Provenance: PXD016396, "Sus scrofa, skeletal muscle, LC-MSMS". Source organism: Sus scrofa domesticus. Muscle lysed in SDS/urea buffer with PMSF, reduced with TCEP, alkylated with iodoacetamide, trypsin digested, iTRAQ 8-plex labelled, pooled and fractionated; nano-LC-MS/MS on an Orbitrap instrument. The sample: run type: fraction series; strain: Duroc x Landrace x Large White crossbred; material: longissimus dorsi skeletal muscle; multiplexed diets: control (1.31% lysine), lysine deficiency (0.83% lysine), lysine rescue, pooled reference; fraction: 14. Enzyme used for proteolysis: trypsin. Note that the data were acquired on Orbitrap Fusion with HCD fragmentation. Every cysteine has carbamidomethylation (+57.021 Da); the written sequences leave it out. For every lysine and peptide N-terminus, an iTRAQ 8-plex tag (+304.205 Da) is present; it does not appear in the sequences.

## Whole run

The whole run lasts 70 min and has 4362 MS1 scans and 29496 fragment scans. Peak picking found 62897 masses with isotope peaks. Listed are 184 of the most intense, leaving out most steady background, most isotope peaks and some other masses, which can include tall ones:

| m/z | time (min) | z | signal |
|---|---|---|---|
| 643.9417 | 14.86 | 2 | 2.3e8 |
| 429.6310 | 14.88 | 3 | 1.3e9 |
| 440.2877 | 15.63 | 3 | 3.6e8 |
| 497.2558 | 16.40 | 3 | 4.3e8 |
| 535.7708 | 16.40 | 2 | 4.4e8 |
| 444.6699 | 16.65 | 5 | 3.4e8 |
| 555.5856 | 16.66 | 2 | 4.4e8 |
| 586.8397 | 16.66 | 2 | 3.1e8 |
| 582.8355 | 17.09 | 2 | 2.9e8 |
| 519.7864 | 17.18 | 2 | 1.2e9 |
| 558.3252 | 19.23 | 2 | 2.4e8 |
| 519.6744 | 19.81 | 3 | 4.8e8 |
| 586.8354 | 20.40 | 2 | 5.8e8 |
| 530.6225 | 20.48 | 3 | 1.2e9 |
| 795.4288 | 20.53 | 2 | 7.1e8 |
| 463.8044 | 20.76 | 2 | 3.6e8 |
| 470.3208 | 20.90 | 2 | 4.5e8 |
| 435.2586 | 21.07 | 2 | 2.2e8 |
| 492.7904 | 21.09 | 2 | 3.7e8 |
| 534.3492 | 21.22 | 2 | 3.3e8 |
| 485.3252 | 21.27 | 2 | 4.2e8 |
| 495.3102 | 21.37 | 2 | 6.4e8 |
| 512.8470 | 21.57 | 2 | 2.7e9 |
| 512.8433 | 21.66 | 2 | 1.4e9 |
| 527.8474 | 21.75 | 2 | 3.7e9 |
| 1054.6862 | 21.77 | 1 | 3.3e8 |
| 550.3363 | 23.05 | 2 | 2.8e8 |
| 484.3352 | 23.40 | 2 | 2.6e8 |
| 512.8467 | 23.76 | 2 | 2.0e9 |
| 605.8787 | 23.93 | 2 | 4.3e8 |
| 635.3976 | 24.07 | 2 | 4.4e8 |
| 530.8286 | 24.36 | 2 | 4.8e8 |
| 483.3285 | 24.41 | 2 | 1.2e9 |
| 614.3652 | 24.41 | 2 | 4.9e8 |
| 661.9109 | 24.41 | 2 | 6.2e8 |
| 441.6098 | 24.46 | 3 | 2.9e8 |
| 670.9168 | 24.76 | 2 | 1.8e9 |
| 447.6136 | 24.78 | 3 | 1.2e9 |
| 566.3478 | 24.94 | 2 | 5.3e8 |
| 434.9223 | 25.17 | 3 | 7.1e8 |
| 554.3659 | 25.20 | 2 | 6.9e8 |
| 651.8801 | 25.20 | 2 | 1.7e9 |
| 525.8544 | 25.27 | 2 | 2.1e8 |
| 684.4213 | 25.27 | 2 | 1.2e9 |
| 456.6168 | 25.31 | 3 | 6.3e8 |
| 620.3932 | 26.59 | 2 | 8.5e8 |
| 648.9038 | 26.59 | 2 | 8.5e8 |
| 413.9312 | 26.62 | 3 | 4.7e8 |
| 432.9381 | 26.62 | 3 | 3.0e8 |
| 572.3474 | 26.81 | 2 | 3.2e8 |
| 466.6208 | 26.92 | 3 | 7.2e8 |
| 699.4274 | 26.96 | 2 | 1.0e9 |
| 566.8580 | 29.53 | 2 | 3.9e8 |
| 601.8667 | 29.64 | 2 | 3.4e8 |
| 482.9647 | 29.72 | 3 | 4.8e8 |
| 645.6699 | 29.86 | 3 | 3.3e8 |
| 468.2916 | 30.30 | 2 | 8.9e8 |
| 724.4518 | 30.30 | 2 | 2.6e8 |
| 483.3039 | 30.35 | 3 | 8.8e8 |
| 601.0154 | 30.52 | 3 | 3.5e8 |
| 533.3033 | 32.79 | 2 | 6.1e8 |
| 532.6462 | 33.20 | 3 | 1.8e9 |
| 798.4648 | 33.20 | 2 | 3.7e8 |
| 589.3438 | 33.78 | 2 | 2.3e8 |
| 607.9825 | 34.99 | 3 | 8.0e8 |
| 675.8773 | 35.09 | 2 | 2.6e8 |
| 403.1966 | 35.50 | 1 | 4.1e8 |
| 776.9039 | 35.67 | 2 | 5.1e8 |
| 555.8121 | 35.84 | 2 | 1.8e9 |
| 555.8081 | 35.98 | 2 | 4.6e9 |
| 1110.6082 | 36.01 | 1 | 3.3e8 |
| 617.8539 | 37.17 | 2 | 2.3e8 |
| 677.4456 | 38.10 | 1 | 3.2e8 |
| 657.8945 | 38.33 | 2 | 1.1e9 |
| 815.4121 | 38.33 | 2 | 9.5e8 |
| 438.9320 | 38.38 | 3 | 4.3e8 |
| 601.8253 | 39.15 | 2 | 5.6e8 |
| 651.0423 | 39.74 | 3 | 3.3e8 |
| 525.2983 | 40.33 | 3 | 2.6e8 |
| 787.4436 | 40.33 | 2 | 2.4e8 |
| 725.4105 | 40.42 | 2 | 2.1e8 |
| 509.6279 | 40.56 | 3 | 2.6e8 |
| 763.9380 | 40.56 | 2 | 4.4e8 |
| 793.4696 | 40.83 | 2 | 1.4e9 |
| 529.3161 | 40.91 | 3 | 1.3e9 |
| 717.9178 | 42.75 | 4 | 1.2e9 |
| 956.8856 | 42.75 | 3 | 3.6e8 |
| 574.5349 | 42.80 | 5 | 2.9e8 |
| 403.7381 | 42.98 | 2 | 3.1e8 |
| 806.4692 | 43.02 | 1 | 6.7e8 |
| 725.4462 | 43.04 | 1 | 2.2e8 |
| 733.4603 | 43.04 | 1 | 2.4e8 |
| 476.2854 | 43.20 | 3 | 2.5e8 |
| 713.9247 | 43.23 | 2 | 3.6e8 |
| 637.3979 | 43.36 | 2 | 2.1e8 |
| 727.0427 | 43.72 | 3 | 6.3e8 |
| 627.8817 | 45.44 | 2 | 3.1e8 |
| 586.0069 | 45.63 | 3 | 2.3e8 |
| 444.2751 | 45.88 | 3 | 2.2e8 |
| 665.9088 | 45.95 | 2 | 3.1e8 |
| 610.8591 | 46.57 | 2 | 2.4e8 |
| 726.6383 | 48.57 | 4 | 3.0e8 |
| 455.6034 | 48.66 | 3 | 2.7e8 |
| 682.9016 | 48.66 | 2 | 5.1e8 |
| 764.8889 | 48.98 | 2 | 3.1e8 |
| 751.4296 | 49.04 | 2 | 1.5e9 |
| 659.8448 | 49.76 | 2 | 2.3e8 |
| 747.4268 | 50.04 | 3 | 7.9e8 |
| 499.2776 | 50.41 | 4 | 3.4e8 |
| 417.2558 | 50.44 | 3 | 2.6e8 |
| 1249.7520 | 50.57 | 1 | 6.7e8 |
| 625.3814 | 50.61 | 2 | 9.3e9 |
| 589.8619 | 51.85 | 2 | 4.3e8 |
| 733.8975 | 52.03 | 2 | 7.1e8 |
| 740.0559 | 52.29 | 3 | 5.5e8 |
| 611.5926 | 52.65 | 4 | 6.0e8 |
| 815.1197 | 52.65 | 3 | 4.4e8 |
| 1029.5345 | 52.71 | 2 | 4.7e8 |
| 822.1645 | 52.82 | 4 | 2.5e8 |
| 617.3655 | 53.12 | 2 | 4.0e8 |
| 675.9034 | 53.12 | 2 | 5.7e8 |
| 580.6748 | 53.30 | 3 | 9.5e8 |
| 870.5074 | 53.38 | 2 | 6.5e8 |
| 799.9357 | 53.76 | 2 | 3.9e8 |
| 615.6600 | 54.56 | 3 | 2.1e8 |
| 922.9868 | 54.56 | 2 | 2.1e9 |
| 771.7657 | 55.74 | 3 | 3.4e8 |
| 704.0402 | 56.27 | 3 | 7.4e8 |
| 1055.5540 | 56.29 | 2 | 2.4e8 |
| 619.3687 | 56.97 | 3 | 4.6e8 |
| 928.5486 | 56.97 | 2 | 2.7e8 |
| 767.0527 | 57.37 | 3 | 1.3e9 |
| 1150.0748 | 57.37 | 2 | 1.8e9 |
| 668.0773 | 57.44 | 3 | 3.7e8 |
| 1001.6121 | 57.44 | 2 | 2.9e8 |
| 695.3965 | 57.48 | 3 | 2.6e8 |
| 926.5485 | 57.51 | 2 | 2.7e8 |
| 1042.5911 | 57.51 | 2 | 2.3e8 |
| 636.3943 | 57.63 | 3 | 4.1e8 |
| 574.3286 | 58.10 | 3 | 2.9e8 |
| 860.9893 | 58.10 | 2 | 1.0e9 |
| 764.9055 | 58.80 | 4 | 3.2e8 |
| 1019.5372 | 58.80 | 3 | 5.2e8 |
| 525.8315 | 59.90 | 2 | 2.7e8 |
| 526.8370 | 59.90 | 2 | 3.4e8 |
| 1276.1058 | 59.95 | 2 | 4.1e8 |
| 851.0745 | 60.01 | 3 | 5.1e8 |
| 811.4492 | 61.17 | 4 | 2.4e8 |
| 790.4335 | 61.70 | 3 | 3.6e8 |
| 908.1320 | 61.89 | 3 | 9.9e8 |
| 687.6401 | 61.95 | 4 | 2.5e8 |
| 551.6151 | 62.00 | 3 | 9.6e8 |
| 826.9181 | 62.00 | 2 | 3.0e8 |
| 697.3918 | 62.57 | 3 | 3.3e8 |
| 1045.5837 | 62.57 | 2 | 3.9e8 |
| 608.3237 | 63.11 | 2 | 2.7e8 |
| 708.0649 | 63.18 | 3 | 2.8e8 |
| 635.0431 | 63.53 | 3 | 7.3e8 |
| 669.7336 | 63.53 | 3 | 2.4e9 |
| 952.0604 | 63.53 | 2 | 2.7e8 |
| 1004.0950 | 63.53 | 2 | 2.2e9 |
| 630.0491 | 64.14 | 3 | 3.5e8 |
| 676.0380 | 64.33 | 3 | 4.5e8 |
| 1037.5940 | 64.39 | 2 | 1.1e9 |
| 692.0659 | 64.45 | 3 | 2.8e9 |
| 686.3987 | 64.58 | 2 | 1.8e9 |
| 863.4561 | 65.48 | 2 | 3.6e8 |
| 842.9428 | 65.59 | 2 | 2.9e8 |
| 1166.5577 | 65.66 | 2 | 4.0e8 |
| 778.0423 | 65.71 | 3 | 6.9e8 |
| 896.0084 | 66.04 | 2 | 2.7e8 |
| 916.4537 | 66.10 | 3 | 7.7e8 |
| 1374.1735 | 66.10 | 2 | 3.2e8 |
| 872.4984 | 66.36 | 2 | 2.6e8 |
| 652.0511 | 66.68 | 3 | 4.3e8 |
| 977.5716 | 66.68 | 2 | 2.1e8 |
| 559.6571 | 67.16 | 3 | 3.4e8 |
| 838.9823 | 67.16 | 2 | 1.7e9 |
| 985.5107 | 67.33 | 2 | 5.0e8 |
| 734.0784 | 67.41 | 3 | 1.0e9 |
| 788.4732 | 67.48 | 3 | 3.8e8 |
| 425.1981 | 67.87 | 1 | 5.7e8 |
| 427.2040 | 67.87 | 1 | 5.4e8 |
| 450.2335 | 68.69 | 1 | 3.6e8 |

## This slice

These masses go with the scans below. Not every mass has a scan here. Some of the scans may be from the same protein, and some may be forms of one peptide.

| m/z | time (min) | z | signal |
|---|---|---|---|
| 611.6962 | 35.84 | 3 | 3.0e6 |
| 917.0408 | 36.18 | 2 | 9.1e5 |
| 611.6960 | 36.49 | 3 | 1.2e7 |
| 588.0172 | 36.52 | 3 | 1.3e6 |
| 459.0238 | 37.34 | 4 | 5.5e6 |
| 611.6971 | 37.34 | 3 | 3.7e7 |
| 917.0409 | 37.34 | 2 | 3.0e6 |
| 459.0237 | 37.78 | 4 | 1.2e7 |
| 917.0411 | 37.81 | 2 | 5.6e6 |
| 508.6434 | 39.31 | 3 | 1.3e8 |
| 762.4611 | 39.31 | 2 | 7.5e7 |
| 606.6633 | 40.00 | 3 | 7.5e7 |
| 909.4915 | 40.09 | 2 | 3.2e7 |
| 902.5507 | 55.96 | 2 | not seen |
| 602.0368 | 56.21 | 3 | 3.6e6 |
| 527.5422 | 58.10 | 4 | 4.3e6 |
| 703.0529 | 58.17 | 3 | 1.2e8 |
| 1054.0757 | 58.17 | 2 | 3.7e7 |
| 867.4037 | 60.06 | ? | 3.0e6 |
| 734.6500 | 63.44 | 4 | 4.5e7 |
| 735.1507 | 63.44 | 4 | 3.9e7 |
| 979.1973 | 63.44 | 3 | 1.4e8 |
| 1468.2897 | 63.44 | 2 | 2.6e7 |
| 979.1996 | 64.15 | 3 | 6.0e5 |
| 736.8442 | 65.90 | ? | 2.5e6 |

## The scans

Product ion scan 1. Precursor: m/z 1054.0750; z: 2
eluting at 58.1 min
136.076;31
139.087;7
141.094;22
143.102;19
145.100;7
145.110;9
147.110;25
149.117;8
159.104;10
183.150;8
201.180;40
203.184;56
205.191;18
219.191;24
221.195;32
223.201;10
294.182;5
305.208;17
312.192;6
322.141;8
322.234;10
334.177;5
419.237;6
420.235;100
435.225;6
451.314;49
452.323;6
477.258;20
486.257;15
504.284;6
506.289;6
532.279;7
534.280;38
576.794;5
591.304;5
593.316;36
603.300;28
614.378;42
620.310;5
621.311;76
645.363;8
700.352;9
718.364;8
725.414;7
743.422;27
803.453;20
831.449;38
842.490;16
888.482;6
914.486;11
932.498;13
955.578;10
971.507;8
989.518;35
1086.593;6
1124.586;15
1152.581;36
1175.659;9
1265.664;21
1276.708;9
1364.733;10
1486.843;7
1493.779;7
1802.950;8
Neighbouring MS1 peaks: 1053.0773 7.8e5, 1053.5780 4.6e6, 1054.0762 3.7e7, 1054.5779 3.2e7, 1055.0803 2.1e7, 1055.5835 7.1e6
Top hit: DGGSPITGYLVEYK
Assignment confidence: confident, 99%
Peak assignments:
- 136.076: imm Y
- 294.182: internal PIT-H2O
- 312.192: internal PIT
- 322.141: internal TGY
- 334.177: internal GYL
- 420.235: b1+
- 435.225: internal ITGY
- 451.314: y1+
- 477.258: b2+
- 506.289: a3+
- 532.279: internal PITGY
- 534.280: b3+
- 593.316: a4+
- 603.300: b4-H2O+
- 614.378: y2+
- 621.311: b4+
- 645.363: internal PITGYL
- 700.352: b5-H2O+
- 718.364: b5+
- 725.414: y3-H2O+
- 743.422: y3+
- 803.453: a6+
- 831.449: b6+
- 842.490: y4+
- 914.486: b7-H2O+
- 932.498: b7+
- 955.578: y5+
- 971.507: b8-H2O+
- 989.518: b8+
- 1124.586: a9+
- 1152.581: b9+
- 1175.659: y7+
- 1265.664: b10+
- 1276.708: y8+
- 1364.733: b11+
- 1486.843: y10+
- 1493.779: b12+

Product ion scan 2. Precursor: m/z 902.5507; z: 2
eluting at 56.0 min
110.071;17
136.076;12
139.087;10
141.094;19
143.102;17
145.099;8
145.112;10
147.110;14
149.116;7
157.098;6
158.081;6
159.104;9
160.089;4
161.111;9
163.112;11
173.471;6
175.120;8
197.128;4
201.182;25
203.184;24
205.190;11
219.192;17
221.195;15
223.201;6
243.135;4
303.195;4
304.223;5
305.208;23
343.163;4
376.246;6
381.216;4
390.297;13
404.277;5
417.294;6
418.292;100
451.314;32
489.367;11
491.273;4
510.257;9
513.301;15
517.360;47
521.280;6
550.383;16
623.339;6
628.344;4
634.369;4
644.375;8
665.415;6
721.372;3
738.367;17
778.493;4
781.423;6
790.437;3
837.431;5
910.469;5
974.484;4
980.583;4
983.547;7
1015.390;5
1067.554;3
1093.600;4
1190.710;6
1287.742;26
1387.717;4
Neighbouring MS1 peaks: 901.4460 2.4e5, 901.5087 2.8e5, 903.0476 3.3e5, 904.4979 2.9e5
Top hit: LVPPSVELDVK
Assignment confidence: confident, 99%
Peak assignments:
- 390.297: a1+
- 418.292: b1+
- 451.314: y1+
- 489.367: a2+
- 510.257: internal PPSVE
- 517.360: b2+
- 550.383: y2+
- 623.339: internal PPSVEL
- 644.375: y9++
- 665.415: y3+
- 778.493: y4+
- 1190.710: y8+
- 1287.742: y9+

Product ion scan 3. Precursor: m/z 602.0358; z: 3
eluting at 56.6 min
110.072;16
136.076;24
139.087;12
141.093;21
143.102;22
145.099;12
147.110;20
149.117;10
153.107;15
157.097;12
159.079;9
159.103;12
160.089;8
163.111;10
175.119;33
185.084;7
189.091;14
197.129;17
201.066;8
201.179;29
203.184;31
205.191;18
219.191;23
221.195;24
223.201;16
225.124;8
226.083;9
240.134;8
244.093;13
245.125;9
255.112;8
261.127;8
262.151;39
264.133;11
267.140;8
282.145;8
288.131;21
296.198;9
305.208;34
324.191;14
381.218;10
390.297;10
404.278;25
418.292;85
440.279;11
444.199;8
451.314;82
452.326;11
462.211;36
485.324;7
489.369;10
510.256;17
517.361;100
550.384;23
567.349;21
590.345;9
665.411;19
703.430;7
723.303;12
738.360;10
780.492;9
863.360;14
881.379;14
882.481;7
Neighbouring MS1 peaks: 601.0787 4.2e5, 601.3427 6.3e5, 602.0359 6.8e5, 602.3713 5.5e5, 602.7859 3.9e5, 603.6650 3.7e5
Same neutral mass as scan 2, at another charge. Shared peaks include that scan's b1+, b2+, y1+, y2+ and y3+.
Top hit: LVPPSVELDVK
Assignment confidence: confident, 98%
Peak assignments:
- 264.133: internal PPS-H2O
- 282.145: internal PPS
- 305.208: intact tag
- 390.297: a1+
- 418.292: b1+
- 451.314: y1+
- 489.369: a2+
- 517.361: b2+
- 550.384: y2+
- 665.411: y3+
- 780.492: b5-H2O+

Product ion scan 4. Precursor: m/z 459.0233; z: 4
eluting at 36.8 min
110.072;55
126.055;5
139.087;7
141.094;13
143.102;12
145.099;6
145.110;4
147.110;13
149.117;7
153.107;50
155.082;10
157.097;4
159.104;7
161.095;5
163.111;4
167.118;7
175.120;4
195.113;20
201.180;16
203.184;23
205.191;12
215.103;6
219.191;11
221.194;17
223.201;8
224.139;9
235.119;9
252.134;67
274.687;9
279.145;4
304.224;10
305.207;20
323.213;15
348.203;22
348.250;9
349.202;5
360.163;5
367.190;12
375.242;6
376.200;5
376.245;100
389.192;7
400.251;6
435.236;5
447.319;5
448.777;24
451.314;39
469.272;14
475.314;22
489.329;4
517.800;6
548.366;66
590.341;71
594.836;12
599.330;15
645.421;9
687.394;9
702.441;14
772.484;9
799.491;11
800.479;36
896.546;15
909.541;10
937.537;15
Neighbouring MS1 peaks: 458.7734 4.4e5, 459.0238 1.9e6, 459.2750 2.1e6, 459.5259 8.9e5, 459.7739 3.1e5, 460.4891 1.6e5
Top hit: AVDPLHPPGPPK
Assignment confidence: confident, 99%
Peak assignments:
- 110.072: imm H
- 155.082: internal PG
- 167.118: internal PP-CO
- 195.113: internal PP
- 215.103: internal VD
- 235.119: internal HP
- 252.134: internal PPG
- 274.687: y2++
- 323.213: y3++
- 348.203: internal PLH
- 348.250: a1+
- 376.245: b1+
- 389.192: internal HPPG
- 400.251: y5++
- 447.319: a2+
- 448.777: y6++
- 451.314: y1+
- 469.272: b6++
- 475.314: b2+
- 517.800: b7++
- 548.366: y2+
- 590.341: b3+
- 594.836: b9++
- 599.330: internal PLHPPG
- 645.421: y3+
- 687.394: b4+
- 702.441: y4+
- 772.484: a5+
- 799.491: y5+
- 800.479: b5+
- 896.546: y6+
- 909.541: a6+
- 937.537: b6+

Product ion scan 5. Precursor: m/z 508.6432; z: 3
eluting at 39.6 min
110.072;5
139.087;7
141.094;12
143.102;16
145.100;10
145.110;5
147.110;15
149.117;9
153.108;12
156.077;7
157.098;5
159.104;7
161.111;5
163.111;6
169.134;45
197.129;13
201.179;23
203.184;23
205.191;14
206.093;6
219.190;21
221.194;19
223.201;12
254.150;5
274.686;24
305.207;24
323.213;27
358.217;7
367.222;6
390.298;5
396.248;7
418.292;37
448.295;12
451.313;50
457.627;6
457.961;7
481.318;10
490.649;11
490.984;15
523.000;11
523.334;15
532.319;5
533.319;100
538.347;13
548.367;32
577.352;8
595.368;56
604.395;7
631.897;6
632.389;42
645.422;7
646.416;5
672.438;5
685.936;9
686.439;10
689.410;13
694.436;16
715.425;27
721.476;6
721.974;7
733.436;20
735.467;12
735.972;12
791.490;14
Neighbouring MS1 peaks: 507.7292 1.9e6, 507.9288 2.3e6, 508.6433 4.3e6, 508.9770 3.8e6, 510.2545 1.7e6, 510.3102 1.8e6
Top hit: IDVTPVGSK
Assignment confidence: confident, 99%
Peak assignments:
- 254.150: internal PVG
- 390.298: a1+
- 396.248: y5++
- 418.292: b1+
- 451.313: y1+
- 533.319: b2+
- 538.347: y2+
- 577.352: y3-H2O+
- 595.368: y3+
- 604.395: a3+
- 632.389: b3+
- 694.436: y4+
- 715.425: b4-H2O+
- 733.436: b4+
- 791.490: y5+

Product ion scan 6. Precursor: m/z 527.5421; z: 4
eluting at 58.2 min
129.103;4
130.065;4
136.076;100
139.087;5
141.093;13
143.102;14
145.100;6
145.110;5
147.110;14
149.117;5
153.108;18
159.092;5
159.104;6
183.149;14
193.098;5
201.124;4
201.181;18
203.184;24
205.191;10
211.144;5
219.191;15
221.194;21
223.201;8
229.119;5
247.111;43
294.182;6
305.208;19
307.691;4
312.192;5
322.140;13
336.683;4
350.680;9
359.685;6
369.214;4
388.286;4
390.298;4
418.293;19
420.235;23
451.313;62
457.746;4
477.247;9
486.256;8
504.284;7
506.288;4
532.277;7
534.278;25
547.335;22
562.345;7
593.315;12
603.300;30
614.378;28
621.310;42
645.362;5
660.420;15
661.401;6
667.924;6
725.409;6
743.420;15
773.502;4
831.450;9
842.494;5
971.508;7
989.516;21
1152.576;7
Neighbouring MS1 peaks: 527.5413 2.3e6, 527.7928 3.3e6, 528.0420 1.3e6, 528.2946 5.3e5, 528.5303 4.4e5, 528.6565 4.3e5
The same neutral mass as scan 1, in a different charge state and at about the same time. Recurring here: that scan's b4+, b6+, b8+, b9+, y1+, y2+, y3+ and y4+.
Top hit: DGGSPITGYLVEYK
Assignment confidence: confident, 99%
Peak assignments:
- 136.076: imm Y
- 183.149: internal PI-CO
- 211.144: internal PI
- 305.208: intact tag
- 307.691: y2++
- 312.192: internal PIT
- 322.140: internal TGY
- 369.214: internal PITG
- 420.235: b1+
- 451.313: y1+
- 506.288: a3+
- 532.277: internal PITGY
- 534.278: b3+
- 593.315: a4+
- 603.300: b4-H2O+
- 614.378: y2+
- 621.310: b4+
- 725.409: y3-H2O+
- 743.420: y3+
- 831.450: b6+
- 842.494: y4+
- 971.508: b8-H2O+
- 989.516: b8+
- 1152.576: b9+

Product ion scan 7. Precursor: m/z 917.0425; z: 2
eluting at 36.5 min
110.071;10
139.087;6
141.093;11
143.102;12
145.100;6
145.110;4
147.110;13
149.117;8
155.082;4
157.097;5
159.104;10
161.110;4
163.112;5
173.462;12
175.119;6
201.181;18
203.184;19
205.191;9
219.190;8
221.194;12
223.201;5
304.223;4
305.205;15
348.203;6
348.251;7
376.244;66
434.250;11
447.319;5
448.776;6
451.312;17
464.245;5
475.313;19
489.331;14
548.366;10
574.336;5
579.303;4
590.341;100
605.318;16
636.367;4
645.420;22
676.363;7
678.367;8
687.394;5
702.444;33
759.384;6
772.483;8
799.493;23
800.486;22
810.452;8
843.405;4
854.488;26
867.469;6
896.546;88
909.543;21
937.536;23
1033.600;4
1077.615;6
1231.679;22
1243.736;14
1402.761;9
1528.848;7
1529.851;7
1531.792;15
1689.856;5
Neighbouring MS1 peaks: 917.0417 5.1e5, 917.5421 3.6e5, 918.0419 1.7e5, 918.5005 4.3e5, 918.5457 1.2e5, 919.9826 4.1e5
The same neutral mass as scan 4, at another charge and at about the same time. Recurring here: scan 4's b6+, y1+, y2+, y3+, y4+, y5+, y6+ and y6++.
Top hit: AVDPLHPPGPPK
Assignment confidence: confident, 99%
Peak assignments:
- 110.071: imm H
- 155.082: internal PG
- 348.203: internal PLH
- 348.251: a1+
- 376.244: b1+
- 447.319: a2+
- 448.776: y6++
- 451.312: y1+
- 475.313: b2+
- 548.366: y2+
- 590.341: b3+
- 645.420: y3+
- 687.394: b4+
- 702.444: y4+
- 772.483: a5+
- 799.493: y5+
- 800.486: b5+
- 896.546: y6+
- 909.543: a6+
- 937.536: b6+
- 1033.600: y7+
- 1243.736: y9+

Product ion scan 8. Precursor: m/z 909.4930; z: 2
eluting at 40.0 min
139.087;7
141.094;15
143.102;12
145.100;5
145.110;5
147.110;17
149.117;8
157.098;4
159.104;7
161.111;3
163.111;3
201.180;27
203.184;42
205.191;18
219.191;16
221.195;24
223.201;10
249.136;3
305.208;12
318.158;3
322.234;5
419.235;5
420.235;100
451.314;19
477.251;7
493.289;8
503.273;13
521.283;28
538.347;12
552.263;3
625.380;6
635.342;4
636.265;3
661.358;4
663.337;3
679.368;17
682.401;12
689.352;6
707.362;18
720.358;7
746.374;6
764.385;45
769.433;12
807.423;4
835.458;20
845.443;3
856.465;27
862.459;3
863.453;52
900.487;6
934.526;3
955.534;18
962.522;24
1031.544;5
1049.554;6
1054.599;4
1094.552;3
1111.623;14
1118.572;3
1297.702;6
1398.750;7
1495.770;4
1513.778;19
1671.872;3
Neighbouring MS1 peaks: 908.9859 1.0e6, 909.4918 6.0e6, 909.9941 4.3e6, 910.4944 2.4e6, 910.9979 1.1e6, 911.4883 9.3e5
Top hit: DTWGVVSSGSSK
Assignment confidence: confident, 99%
Peak assignments:
- 157.098: internal GV
- 420.235: b1+
- 451.314: y1+
- 493.289: a2+
- 503.273: b2-H2O+
- 521.283: b2+
- 538.347: y2+
- 625.380: y3+
- 679.368: a3+
- 682.401: y4+
- 689.352: b3-H2O+
- 707.362: b3+
- 746.374: b4-H2O+
- 764.385: b4+
- 769.433: y5+
- 835.458: a5+
- 845.443: b5-H2O+
- 856.465: y6+
- 863.453: b5+
- 900.487: prec-H2O++
- 934.526: a6+
- 955.534: y7+
- 962.522: b6+
- 1031.544: b7-H2O+
- 1049.554: b7+
- 1054.599: y8+
- 1111.623: y9+
- 1118.572: b8-H2O+
- 1297.702: y10+
- 1398.750: y11+

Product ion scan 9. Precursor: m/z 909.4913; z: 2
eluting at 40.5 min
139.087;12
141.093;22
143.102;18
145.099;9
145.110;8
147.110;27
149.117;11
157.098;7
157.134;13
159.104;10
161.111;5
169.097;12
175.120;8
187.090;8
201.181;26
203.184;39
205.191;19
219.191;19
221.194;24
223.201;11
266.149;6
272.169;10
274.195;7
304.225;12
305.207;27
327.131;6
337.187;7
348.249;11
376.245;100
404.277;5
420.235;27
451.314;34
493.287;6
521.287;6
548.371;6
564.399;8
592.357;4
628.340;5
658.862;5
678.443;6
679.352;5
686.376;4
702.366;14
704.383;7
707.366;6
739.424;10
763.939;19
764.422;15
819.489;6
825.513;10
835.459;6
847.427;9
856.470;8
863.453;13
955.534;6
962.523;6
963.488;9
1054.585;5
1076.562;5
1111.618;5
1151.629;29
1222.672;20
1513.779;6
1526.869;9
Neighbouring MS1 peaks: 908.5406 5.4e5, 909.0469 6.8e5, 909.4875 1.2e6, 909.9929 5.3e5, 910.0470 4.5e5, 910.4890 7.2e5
Same precursor as scan 8 and at about the same time. Shared peaks include that scan's b3+, b5+, b6+, y1+, y6+, y7+, y8+ and y9+.
Top hit: DTWGVVSSGSSK
Assignment confidence: probable, 90%
Peak assignments:
- 420.235: b1+
- 451.314: y1+
- 493.287: a2+
- 521.287: b2+
- 707.366: b3+
- 835.459: a5+
- 856.470: y6+
- 863.453: b5+
- 955.534: y7+
- 962.523: b6+
- 1054.585: y8+
- 1111.618: y9+

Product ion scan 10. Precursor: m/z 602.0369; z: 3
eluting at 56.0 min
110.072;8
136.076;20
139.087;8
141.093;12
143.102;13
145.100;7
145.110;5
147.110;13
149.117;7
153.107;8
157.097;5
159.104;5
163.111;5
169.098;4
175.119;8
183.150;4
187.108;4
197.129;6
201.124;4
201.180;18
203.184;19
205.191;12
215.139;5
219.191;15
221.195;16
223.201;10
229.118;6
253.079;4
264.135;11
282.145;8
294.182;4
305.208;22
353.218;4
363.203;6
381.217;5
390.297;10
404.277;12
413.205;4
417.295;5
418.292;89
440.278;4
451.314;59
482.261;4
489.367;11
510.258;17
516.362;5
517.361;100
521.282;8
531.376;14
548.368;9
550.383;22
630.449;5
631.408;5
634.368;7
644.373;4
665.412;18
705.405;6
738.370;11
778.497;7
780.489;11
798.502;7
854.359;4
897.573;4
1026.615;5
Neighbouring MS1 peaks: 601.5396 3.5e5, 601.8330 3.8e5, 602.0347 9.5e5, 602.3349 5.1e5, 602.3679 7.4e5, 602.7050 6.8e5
The same neutral mass as scan 2, in a different charge state and at about the same time. The peaks in common include that scan's b1+, b2+, y1+, y2+, y3+, y4+ and y9++.
Top hit: LVPPSVELDVK
Assignment confidence: confident, 99%
Peak assignments:
- 169.098: internal SV-H2O
- 187.108: internal SV
- 197.129: internal VP
- 201.124: internal VE-CO
- 229.118: internal VE
- 264.135: internal PPS-H2O
- 282.145: internal PPS
- 294.182: internal VPP
- 390.297: a1+
- 418.292: b1+
- 451.314: y1+
- 489.367: a2+
- 510.258: internal PPSVE
- 517.361: b2+
- 550.383: y2+
- 644.373: y9++
- 665.412: y3+
- 778.497: y4+
- 780.489: b5-H2O+
- 798.502: b5+
- 897.573: b6+
- 1026.615: b7+

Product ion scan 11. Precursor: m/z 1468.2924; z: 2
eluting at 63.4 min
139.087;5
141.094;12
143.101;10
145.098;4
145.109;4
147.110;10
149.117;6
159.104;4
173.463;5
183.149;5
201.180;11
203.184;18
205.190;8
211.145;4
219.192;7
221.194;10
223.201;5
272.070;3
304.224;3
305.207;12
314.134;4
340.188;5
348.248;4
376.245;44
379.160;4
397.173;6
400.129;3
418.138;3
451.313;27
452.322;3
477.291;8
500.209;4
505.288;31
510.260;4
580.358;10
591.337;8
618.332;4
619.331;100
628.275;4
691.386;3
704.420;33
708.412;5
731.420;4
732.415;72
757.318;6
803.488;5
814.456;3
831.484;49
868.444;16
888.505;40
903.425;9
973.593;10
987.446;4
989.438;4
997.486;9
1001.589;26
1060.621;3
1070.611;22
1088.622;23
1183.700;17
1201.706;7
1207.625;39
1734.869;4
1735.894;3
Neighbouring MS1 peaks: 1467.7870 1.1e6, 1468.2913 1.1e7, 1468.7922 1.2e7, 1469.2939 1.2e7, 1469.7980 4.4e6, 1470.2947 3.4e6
Top hit: AENIVGLSLPDTTIPIECQEK
Assignment confidence: confident, 99%
Peak assignments:
- 183.149: internal LP-CO
- 211.145: internal LP
- 314.134: internal PDT
- 340.188: internal PIE
- 348.248: a1+
- 376.245: b1+
- 400.129: internal ECQ-H2O
- 418.138: internal ECQ
- 451.313: y1+
- 477.291: a2+
- 505.288: b2+
- 580.358: y2+
- 591.337: a3+
- 619.331: b3+
- 628.275: internal PIECQ
- 691.386: y3-NH3+
- 704.420: a4+
- 708.412: y3+
- 732.415: b4+
- 757.318: internal PIECQE
- 803.488: a5+
- 814.456: b5-NH3+
- 831.484: b5+
- 868.444: y4+
- 888.505: b6+
- 973.593: a7+
- 997.486: y5+
- 1001.589: b7+
- 1060.621: a8+
- 1070.611: b8-H2O+
- 1088.622: b8+
- 1183.700: b9-H2O+
- 1201.706: b9+
- 1207.625: y7+
- 1734.869: y12+

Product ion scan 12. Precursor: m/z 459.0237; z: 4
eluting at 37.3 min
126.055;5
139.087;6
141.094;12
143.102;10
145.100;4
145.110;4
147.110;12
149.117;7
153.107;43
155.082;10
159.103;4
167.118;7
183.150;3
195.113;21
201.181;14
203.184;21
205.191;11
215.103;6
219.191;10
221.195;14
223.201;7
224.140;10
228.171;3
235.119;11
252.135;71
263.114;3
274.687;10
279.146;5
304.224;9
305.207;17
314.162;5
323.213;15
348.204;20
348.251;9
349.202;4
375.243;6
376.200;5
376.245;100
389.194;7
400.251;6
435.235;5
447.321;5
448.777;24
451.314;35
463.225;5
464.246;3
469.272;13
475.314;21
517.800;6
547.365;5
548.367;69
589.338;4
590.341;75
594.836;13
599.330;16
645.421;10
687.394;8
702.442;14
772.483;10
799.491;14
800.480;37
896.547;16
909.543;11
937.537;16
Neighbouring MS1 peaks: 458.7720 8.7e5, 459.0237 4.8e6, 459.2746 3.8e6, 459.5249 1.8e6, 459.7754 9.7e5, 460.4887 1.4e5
The same precursor as scan 4 and at about the same time. Shared peaks include scan 4's y2++, y3+, y3++, y4+, y5+, y5++, y6+ and y6++.
Top hit: AVDPLHPPGPPK
Assignment confidence: confident, 99%
Peak assignments:
- 155.082: internal PG
- 167.118: internal PP-CO
- 195.113: internal PP
- 215.103: internal VD
- 235.119: internal HP
- 252.135: internal PPG
- 274.687: y2++
- 323.213: y3++
- 348.204: internal PLH
- 348.251: a1+
- 376.245: b1+
- 389.194: internal HPPG
- 400.251: y5++
- 447.321: a2+
- 448.777: y6++
- 451.314: y1+
- 463.225: internal DPLH
- 469.272: b6++
- 475.314: b2+
- 517.800: b7++
- 548.367: y2+
- 590.341: b3+
- 594.836: b9++
- 599.330: internal PLHPPG
- 645.421: y3+
- 687.394: b4+
- 702.442: y4+
- 772.483: a5+
- 799.491: y5+
- 800.480: b5+
- 896.547: y6+
- 909.543: a6+
- 937.537: b6+

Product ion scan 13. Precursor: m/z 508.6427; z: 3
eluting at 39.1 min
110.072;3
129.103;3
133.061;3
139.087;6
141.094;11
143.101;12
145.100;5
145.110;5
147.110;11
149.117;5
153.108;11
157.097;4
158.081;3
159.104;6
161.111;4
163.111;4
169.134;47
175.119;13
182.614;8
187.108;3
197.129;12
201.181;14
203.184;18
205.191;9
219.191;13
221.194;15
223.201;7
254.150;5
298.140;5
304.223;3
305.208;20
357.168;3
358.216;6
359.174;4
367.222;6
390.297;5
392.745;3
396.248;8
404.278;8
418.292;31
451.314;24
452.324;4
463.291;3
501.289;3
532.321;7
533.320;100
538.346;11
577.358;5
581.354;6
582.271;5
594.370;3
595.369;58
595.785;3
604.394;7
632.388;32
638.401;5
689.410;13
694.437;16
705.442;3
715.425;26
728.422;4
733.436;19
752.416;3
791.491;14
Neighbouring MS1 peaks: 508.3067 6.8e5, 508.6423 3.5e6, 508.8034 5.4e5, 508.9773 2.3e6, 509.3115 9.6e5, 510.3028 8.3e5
The same precursor as scan 5. Recurring here: scan 5's b3+, b4+, y1+, y2+, y3+, y4+, y5+ and y5++.
Top hit: IDVTPVGSK
Assignment confidence: confident, 99%
Peak assignments:
- 129.103: internal VG-CO
- 157.097: internal VG
- 169.134: internal PV-CO
- 197.129: internal PV
- 254.150: internal PVG
- 390.297: a1+
- 396.248: y5++
- 418.292: b1+
- 451.314: y1+
- 533.320: b2+
- 538.346: y2+
- 577.358: y3-H2O+
- 595.369: y3+
- 604.394: a3+
- 632.388: b3+
- 694.437: y4+
- 705.442: a4+
- 715.425: b4-H2O+
- 733.436: b4+
- 791.491: y5+

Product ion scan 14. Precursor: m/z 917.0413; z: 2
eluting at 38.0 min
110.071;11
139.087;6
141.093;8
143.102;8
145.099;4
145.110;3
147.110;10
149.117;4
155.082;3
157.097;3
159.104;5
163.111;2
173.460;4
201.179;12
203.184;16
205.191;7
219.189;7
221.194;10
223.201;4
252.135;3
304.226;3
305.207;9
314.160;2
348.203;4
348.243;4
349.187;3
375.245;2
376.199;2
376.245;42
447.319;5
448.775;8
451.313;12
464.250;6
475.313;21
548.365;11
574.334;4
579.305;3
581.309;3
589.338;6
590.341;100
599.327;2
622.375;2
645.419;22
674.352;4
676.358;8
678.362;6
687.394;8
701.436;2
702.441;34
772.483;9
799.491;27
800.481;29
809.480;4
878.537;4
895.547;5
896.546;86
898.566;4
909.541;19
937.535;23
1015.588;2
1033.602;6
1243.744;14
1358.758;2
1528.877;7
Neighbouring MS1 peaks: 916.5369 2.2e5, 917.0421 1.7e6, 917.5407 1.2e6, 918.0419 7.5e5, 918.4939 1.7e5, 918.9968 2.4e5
Same neutral mass as scan 12, at another charge. The peaks in common include that scan's b6+, y1+, y2+, y3+, y4+, y5+, y6+ and y6++.
Top hit: AVDPLHPPGPPK
Assignment confidence: confident, 99%
Peak assignments:
- 110.071: imm H
- 155.082: internal PG
- 348.203: internal PLH
- 349.187: internal PPGP
- 376.245: b1+
- 447.319: a2+
- 448.775: y6++
- 451.313: y1+
- 475.313: b2+
- 548.365: y2+
- 590.341: b3+
- 599.327: internal PLHPPG
- 622.375: y9++
- 645.419: y3+
- 687.394: b4+
- 702.441: y4+
- 772.483: a5+
- 799.491: y5+
- 800.481: b5+
- 896.546: y6+
- 909.541: a6+
- 937.535: b6+
- 1033.602: y7+
- 1243.744: y9+
- 1358.758: y10+

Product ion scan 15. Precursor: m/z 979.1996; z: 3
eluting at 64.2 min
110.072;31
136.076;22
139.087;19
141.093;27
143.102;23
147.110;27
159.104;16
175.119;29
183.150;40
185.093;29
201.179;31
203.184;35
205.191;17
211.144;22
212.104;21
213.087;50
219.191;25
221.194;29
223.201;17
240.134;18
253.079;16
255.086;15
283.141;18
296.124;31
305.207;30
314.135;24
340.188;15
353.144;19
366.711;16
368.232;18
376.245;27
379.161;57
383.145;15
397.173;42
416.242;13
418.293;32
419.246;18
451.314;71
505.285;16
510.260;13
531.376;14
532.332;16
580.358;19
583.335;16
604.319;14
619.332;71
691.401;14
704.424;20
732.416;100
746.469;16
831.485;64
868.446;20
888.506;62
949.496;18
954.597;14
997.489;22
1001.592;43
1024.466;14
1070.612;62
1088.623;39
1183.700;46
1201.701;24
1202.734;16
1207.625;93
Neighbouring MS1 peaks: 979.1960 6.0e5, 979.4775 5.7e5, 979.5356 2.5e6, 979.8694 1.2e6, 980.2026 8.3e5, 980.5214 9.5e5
Same neutral mass as scan 11, in a different charge state. Shared peaks include scan 11's b7+, b8+, b9+, y1+, y2+, y4+, y5+ and y7+.
Top hit: AENIVGLSLPDTTIPIECQEK
Assignment confidence: confident, 99%
Peak assignments:
- 183.150: internal LP-CO
- 185.093: internal PD-CO
- 211.144: internal LP
- 213.087: internal PD
- 296.124: internal PDT-H2O
- 314.135: internal PDT
- 340.188: internal PIE
- 376.245: b1+
- 451.314: y1+
- 505.285: b2+
- 580.358: y2+
- 604.319: y7++
- 619.332: b3+
- 704.424: a4+
- 732.416: b4+
- 831.485: b5+
- 868.446: y4+
- 888.506: b6+
- 997.489: y5+
- 1001.592: b7+
- 1070.612: b8-H2O+
- 1088.623: b8+
- 1183.700: b9-H2O+
- 1201.701: b9+
- 1207.625: y7+

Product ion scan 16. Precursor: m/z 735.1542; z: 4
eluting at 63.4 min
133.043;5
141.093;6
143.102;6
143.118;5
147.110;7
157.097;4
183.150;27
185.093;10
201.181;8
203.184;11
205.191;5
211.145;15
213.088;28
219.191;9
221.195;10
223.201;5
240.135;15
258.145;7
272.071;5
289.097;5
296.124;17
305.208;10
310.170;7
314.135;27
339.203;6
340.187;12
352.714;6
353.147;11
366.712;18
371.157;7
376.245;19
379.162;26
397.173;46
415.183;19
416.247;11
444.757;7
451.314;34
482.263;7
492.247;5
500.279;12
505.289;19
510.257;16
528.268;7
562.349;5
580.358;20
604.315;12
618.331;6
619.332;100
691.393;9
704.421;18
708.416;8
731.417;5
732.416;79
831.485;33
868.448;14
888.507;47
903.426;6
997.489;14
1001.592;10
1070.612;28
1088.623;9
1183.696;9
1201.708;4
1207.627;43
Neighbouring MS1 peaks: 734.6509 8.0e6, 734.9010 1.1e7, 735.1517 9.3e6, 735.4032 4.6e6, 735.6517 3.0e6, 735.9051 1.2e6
Top hit: AENIVGLSLPDTTIPIECQEK isolated at M+2
Assignment confidence: confident, 99%
Peak assignments:
- 133.043: imm C(cam)
- 157.097: internal VG
- 183.150: internal LP-CO
- 185.093: internal PD-CO
- 211.145: internal LP
- 213.088: internal PD
- 240.135: internal GLS-H2O
- 258.145: internal GLS
- 289.097: internal CQ
- 296.124: internal PDT-H2O
- 314.135: internal PDT
- 340.187: internal PIE
- 376.245: b1+
- 415.183: internal PDTT
- 451.314: y1+
- 505.289: b2+
- 528.268: internal PDTTI
- 562.349: y2-H2O+
- 580.358: y2+
- 604.315: y7++
- 619.332: b3+
- 691.393: y3-NH3+
- 704.421: a4+
- 708.416: y3+
- 732.416: b4+
- 831.485: b5+
- 868.448: y4+
- 888.507: b6+
- 997.489: y5+
- 1001.592: b7+
- 1070.612: b8-H2O+
- 1088.623: b8+
- 1183.696: b9-H2O+
- 1201.708: b9+
- 1207.627: y7+

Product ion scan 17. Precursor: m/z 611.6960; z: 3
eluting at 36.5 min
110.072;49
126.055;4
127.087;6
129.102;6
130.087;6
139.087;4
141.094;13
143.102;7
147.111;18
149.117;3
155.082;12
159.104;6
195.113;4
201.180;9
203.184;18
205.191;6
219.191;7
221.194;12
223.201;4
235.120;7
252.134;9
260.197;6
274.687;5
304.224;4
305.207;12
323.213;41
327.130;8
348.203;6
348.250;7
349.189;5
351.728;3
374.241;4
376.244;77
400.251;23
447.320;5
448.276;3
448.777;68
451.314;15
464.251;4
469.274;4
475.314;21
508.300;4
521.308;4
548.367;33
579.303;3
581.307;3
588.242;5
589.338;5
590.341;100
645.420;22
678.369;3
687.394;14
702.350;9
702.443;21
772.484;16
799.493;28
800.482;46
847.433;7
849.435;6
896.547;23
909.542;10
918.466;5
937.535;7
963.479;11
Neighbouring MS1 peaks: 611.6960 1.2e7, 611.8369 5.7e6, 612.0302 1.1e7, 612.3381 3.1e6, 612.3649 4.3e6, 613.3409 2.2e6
The same neutral mass as scan 12, in a different charge state. The peaks in common include that scan's y2++, y3+, y3++, y4+, y5+, y5++, y6+ and y6++.
Top hit: AVDPLHPPGPPK
Assignment confidence: confident, 99%
Peak assignments:
- 110.072: imm H
- 127.087: internal PG-CO
- 155.082: internal PG
- 195.113: internal PP
- 235.120: internal HP
- 252.134: internal PPG
- 274.687: y2++
- 323.213: y3++
- 348.203: internal PLH
- 348.250: a1+
- 351.728: y4++
- 376.244: b1+
- 400.251: y5++
- 447.320: a2+
- 448.777: y6++
- 451.314: y1+
- 469.274: b6++
- 475.314: b2+
- 548.367: y2+
- 590.341: b3+
- 645.420: y3+
- 687.394: b4+
- 702.443: y4+
- 772.484: a5+
- 799.493: y5+
- 800.482: b5+
- 896.547: y6+
- 909.542: a6+
- 937.535: b6+

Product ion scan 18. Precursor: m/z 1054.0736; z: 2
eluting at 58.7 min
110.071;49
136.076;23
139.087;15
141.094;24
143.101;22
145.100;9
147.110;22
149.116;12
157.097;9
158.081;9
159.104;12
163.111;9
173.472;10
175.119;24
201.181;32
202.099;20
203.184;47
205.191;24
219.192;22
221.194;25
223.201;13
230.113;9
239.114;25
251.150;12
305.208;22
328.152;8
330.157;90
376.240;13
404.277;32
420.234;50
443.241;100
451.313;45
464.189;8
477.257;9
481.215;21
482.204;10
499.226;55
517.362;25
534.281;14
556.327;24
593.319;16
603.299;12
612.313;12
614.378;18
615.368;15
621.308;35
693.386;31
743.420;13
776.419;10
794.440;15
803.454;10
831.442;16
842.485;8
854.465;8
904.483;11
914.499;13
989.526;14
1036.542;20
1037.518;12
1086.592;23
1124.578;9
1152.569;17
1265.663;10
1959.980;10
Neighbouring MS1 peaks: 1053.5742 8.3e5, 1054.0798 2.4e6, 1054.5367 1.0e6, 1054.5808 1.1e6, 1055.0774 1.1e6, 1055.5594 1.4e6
The same precursor as scan 1. Recurring here: scan 1's b6+, b8+, b9+, b10+, y1+, y2+, y3+ and y4+.
Top hit: DGGSPITGYLVEYK
Assignment confidence: confident, 99%
Peak assignments:
- 136.076: imm Y
- 305.208: intact tag
- 420.234: b1+
- 451.313: y1+
- 477.257: b2+
- 534.281: b3+
- 593.319: a4+
- 603.299: b4-H2O+
- 614.378: y2+
- 621.308: b4+
- 743.420: y3+
- 803.454: a6+
- 831.442: b6+
- 842.485: y4+
- 914.499: b7-H2O+
- 989.526: b8+
- 1124.578: a9+
- 1152.569: b9+
- 1265.663: b10+

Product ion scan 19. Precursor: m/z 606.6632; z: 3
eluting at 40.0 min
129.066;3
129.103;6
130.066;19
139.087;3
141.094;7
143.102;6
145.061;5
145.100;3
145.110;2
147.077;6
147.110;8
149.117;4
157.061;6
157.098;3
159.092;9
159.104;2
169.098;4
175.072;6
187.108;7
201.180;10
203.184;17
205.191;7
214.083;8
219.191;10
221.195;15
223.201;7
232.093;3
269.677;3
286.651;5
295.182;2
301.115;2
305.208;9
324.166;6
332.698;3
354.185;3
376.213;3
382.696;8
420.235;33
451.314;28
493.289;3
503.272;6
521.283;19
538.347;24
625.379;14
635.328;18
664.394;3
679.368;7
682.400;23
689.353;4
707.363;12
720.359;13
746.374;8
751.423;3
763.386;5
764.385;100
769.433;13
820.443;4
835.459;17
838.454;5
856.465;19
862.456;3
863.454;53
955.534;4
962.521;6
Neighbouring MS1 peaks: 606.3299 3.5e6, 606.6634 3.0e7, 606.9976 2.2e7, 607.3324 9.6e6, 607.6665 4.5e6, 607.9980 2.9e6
The same neutral mass as scan 9, in a different charge state and at about the same time. The peaks in common include that scan's b1+, b2+, b3+, b5+, b6+, y1+, y6+ and y7+.
Top hit: DTWGVVSSGSSK
Assignment confidence: confident, 99%
Peak assignments:
- 129.103: internal GV-CO
- 145.061: internal SG
- 147.077: internal SS-CO
- 157.061: internal SS-H2O
- 157.098: internal GV
- 159.092: imm W
- 169.098: internal VS-H2O
- 175.072: internal SS
- 187.108: internal VS
- 214.083: internal SSG-H2O
- 232.093: internal SSG
- 269.677: y2++
- 332.698: y4-H2O++
- 376.213: y5-H2O++
- 420.235: b1+
- 451.314: y1+
- 493.289: a2+
- 503.272: b2-H2O+
- 521.283: b2+
- 538.347: y2+
- 625.379: y3+
- 664.394: y4-H2O+
- 679.368: a3+
- 682.400: y4+
- 689.353: b3-H2O+
- 707.363: b3+
- 746.374: b4-H2O+
- 751.423: y5-H2O+
- 764.385: b4+
- 769.433: y5+
- 835.459: a5+
- 838.454: y6-H2O+
- 856.465: y6+
- 863.454: b5+
- 955.534: y7+
- 962.521: b6+

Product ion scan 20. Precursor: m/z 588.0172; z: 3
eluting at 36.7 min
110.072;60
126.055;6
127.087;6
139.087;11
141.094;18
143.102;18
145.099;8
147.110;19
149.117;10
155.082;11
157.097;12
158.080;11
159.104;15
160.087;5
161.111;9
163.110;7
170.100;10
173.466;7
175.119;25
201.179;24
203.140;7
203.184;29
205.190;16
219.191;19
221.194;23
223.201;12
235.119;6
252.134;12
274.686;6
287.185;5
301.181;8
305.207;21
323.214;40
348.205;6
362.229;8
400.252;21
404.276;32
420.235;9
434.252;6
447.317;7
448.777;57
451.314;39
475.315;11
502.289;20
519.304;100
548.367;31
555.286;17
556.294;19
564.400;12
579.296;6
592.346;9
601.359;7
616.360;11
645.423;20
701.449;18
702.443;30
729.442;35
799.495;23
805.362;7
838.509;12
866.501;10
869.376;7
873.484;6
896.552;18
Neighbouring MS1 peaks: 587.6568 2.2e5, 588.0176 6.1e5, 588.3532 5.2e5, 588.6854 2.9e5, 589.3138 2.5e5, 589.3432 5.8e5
Compared with scan 4, this peptide measures about 71.03 Da lighter. Recurring here: scan 4's y2++, y3+, y3++, y4+, y5+, y5++, y6+ and y6++. Moved by the same mass: that scan's b2+ to 404.276 (b1+ here), b3+ to 519.304 (b2+ here), b4+ to 616.360 (b3+ here), b5+ to 729.442 (b4+ here), b6+ to 866.501 (b5+ here).
Top hit: VDPLHPPGPPK
Assignment confidence: confident, 99%
Peak assignments:
- 110.072: imm H
- 127.087: internal PG-CO
- 155.082: internal PG
- 235.119: internal HP
- 252.134: internal PPG
- 274.686: y2++
- 323.214: y3++
- 348.205: internal PLH
- 400.252: y5++
- 404.276: b1+
- 448.777: y6++
- 451.314: y1+
- 519.304: b2+
- 548.367: y2+
- 616.360: b3+
- 645.423: y3+
- 701.449: a4+
- 702.443: y4+
- 729.442: b4+
- 799.495: y5+
- 838.509: a5+
- 866.501: b5+
- 896.552: y6+

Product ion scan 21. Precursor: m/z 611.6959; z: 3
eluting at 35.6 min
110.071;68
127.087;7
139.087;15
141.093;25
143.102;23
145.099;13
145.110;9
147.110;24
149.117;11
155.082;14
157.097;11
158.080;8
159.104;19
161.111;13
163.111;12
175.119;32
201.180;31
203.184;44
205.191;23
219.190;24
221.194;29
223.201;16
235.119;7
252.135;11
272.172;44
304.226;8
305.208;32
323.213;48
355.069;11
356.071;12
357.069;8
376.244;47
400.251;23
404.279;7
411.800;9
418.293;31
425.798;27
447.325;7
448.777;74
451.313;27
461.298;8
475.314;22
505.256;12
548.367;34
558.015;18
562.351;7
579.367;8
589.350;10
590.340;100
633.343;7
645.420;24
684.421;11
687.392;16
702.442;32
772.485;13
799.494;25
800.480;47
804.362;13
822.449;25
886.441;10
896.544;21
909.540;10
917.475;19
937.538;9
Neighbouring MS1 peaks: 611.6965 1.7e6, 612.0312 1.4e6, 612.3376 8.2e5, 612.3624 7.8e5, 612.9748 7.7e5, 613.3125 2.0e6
The same neutral mass as scan 12, in a different charge state, but 2 min earlier. Shared peaks include scan 12's y2+, y3+, y3++, y4+, y5+, y5++, y6+ and y6++.
Top hit: AVDPLHPPGPPK
Assignment confidence: confident, 99%
Peak assignments:
- 110.071: imm H
- 127.087: internal PG-CO
- 155.082: internal PG
- 235.119: internal HP
- 252.135: internal PPG
- 323.213: y3++
- 376.244: b1+
- 400.251: y5++
- 447.325: a2+
- 448.777: y6++
- 451.313: y1+
- 475.314: b2+
- 548.367: y2+
- 562.351: a3+
- 590.340: b3+
- 645.420: y3+
- 687.392: b4+
- 702.442: y4+
- 772.485: a5+
- 799.494: y5+
- 800.480: b5+
- 896.544: y6+
- 909.540: a6+
- 937.538: b6+

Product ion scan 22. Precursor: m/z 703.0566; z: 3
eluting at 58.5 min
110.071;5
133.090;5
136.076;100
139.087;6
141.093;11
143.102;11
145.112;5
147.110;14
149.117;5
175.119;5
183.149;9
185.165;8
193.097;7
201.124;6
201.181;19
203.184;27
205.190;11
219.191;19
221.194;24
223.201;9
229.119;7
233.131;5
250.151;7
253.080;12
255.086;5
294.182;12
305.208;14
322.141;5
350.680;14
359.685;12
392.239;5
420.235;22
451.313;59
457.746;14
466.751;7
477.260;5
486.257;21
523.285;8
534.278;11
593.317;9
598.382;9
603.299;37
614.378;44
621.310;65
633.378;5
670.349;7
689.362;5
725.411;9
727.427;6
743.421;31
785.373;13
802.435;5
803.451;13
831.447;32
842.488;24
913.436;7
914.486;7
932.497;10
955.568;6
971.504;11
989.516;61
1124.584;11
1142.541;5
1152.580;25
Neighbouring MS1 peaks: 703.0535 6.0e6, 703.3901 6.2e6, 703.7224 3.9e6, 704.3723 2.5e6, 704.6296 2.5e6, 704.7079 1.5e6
Same neutral mass as scan 6, at another charge and at about the same time. The peaks in common include scan 6's b4+, b6+, b8+, b9+, y1+, y2+, y3+ and y4+.
Top hit: DGGSPITGYLVEYK
Assignment confidence: confident, 99%
Peak assignments:
- 136.076: imm Y
- 201.124: internal VE-CO
- 229.119: internal VE
- 322.141: internal TGY
- 392.239: a1+
- 420.235: b1+
- 451.313: y1+
- 477.260: b2+
- 534.278: b3+
- 593.317: a4+
- 603.299: b4-H2O+
- 614.378: y2+
- 621.310: b4+
- 725.411: y3-H2O+
- 743.421: y3+
- 803.451: a6+
- 831.447: b6+
- 842.488: y4+
- 914.486: b7-H2O+
- 932.497: b7+
- 955.568: y5+
- 971.504: b8-H2O+
- 989.516: b8+
- 1124.584: a9+
- 1152.580: b9+

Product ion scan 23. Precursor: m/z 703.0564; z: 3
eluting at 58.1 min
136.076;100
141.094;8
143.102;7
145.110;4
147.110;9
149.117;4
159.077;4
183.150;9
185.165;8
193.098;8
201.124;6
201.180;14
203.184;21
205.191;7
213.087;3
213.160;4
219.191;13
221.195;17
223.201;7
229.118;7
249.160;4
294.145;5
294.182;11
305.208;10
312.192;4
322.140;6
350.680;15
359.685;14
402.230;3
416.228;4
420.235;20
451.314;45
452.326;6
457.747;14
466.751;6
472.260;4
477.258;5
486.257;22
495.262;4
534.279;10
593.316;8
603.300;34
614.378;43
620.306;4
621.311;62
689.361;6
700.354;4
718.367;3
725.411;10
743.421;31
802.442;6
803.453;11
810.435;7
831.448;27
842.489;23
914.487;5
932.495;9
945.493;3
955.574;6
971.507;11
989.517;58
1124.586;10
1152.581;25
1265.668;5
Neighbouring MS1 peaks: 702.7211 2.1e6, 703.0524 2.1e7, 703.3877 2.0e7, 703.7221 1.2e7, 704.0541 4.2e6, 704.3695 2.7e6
The same precursor as scan 22 and at about the same time. Shared peaks include that scan's b7+, b8+, b9+, y1+, y2+, y3+, y4+ and y5+.
Top hit: DGGSPITGYLVEYK
Assignment confidence: confident, 99%
Peak assignments:
- 136.076: imm Y
- 159.077: internal TG
- 185.165: internal LV-CO
- 201.124: internal VE-CO
- 213.160: internal LV
- 229.118: internal VE
- 294.182: internal PIT-H2O
- 312.192: internal PIT
- 322.140: internal TGY
- 420.235: b1+
- 451.314: y1+
- 477.258: b2+
- 534.279: b3+
- 593.316: a4+
- 603.300: b4-H2O+
- 614.378: y2+
- 621.311: b4+
- 700.354: b5-H2O+
- 718.367: b5+
- 725.411: y3-H2O+
- 743.421: y3+
- 803.453: a6+
- 831.448: b6+
- 842.489: y4+
- 914.487: b7-H2O+
- 932.495: b7+
- 955.574: y5+
- 971.507: b8-H2O+
- 989.517: b8+
- 1124.586: a9+
- 1152.581: b9+
- 1265.668: b10+

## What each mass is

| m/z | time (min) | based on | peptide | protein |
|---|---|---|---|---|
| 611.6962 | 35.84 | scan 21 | AVDPLHPPGPPK | Titin (A0A480SN35) |
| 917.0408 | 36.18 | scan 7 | AVDPLHPPGPPK | Titin (A0A480SN35) |
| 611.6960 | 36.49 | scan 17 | AVDPLHPPGPPK | Titin (A0A480SN35) |
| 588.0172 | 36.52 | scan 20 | VDPLHPPGPPK | Titin (A0A480SN35) |
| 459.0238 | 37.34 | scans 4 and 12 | AVDPLHPPGPPK | Titin (A0A480SN35) |
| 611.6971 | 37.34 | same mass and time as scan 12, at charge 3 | AVDPLHPPGPPK | Titin (A0A480SN35) |
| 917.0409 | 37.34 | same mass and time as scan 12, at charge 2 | AVDPLHPPGPPK | Titin (A0A480SN35) |
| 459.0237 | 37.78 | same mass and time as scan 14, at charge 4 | AVDPLHPPGPPK | Titin (A0A480SN35) |
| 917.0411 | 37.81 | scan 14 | AVDPLHPPGPPK | Titin (A0A480SN35) |
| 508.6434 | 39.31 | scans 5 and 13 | IDVTPVGSK | Titin (A0A480SN35) |
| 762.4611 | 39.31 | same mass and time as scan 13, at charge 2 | IDVTPVGSK | Titin (A0A480SN35) |
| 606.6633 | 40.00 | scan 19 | DTWGVVSSGSSK | Titin (A0A480SN35) |
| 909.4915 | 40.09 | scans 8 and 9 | DTWGVVSSGSSK | Titin (A0A480SN35) |
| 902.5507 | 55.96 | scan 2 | LVPPSVELDVK | Titin (A0A480SN35) |
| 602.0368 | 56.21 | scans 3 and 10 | LVPPSVELDVK | Titin (A0A480SN35) |
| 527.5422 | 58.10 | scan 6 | DGGSPITGYLVEYK | Titin (A0A480SN35) |
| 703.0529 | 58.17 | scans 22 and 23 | DGGSPITGYLVEYK | Titin (A0A480SN35) |
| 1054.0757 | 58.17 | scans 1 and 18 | DGGSPITGYLVEYK | Titin (A0A480SN35) |
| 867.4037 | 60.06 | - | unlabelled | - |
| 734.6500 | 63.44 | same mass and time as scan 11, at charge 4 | AENIVGLSLPDTTIPIECQEK | Titin (A0A480SN35) |
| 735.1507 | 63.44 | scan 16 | AENIVGLSLPDTTIPIECQEK isolated at M+2 | Titin (A0A480SN35) |
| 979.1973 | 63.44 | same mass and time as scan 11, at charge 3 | AENIVGLSLPDTTIPIECQEK | Titin (A0A480SN35) |
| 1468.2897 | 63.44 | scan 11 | AENIVGLSLPDTTIPIECQEK | Titin (A0A480SN35) |
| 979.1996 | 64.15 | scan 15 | AENIVGLSLPDTTIPIECQEK | Titin (A0A480SN35) |
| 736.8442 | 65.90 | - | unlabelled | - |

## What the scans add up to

- Scans 1, 2, 3, 4, 5, 6, 7, 8, 9, 10, 11, 12, 13, 14, 15, 16, 17, 18, 19, 20, 21, 22 and 23: 7 peptides of Titin (A0A480SN35). These scans cover residues 12040-12048, 12178-12189, 12211-12224, 12259-12290 and 12424-12435 of its 28113 residues.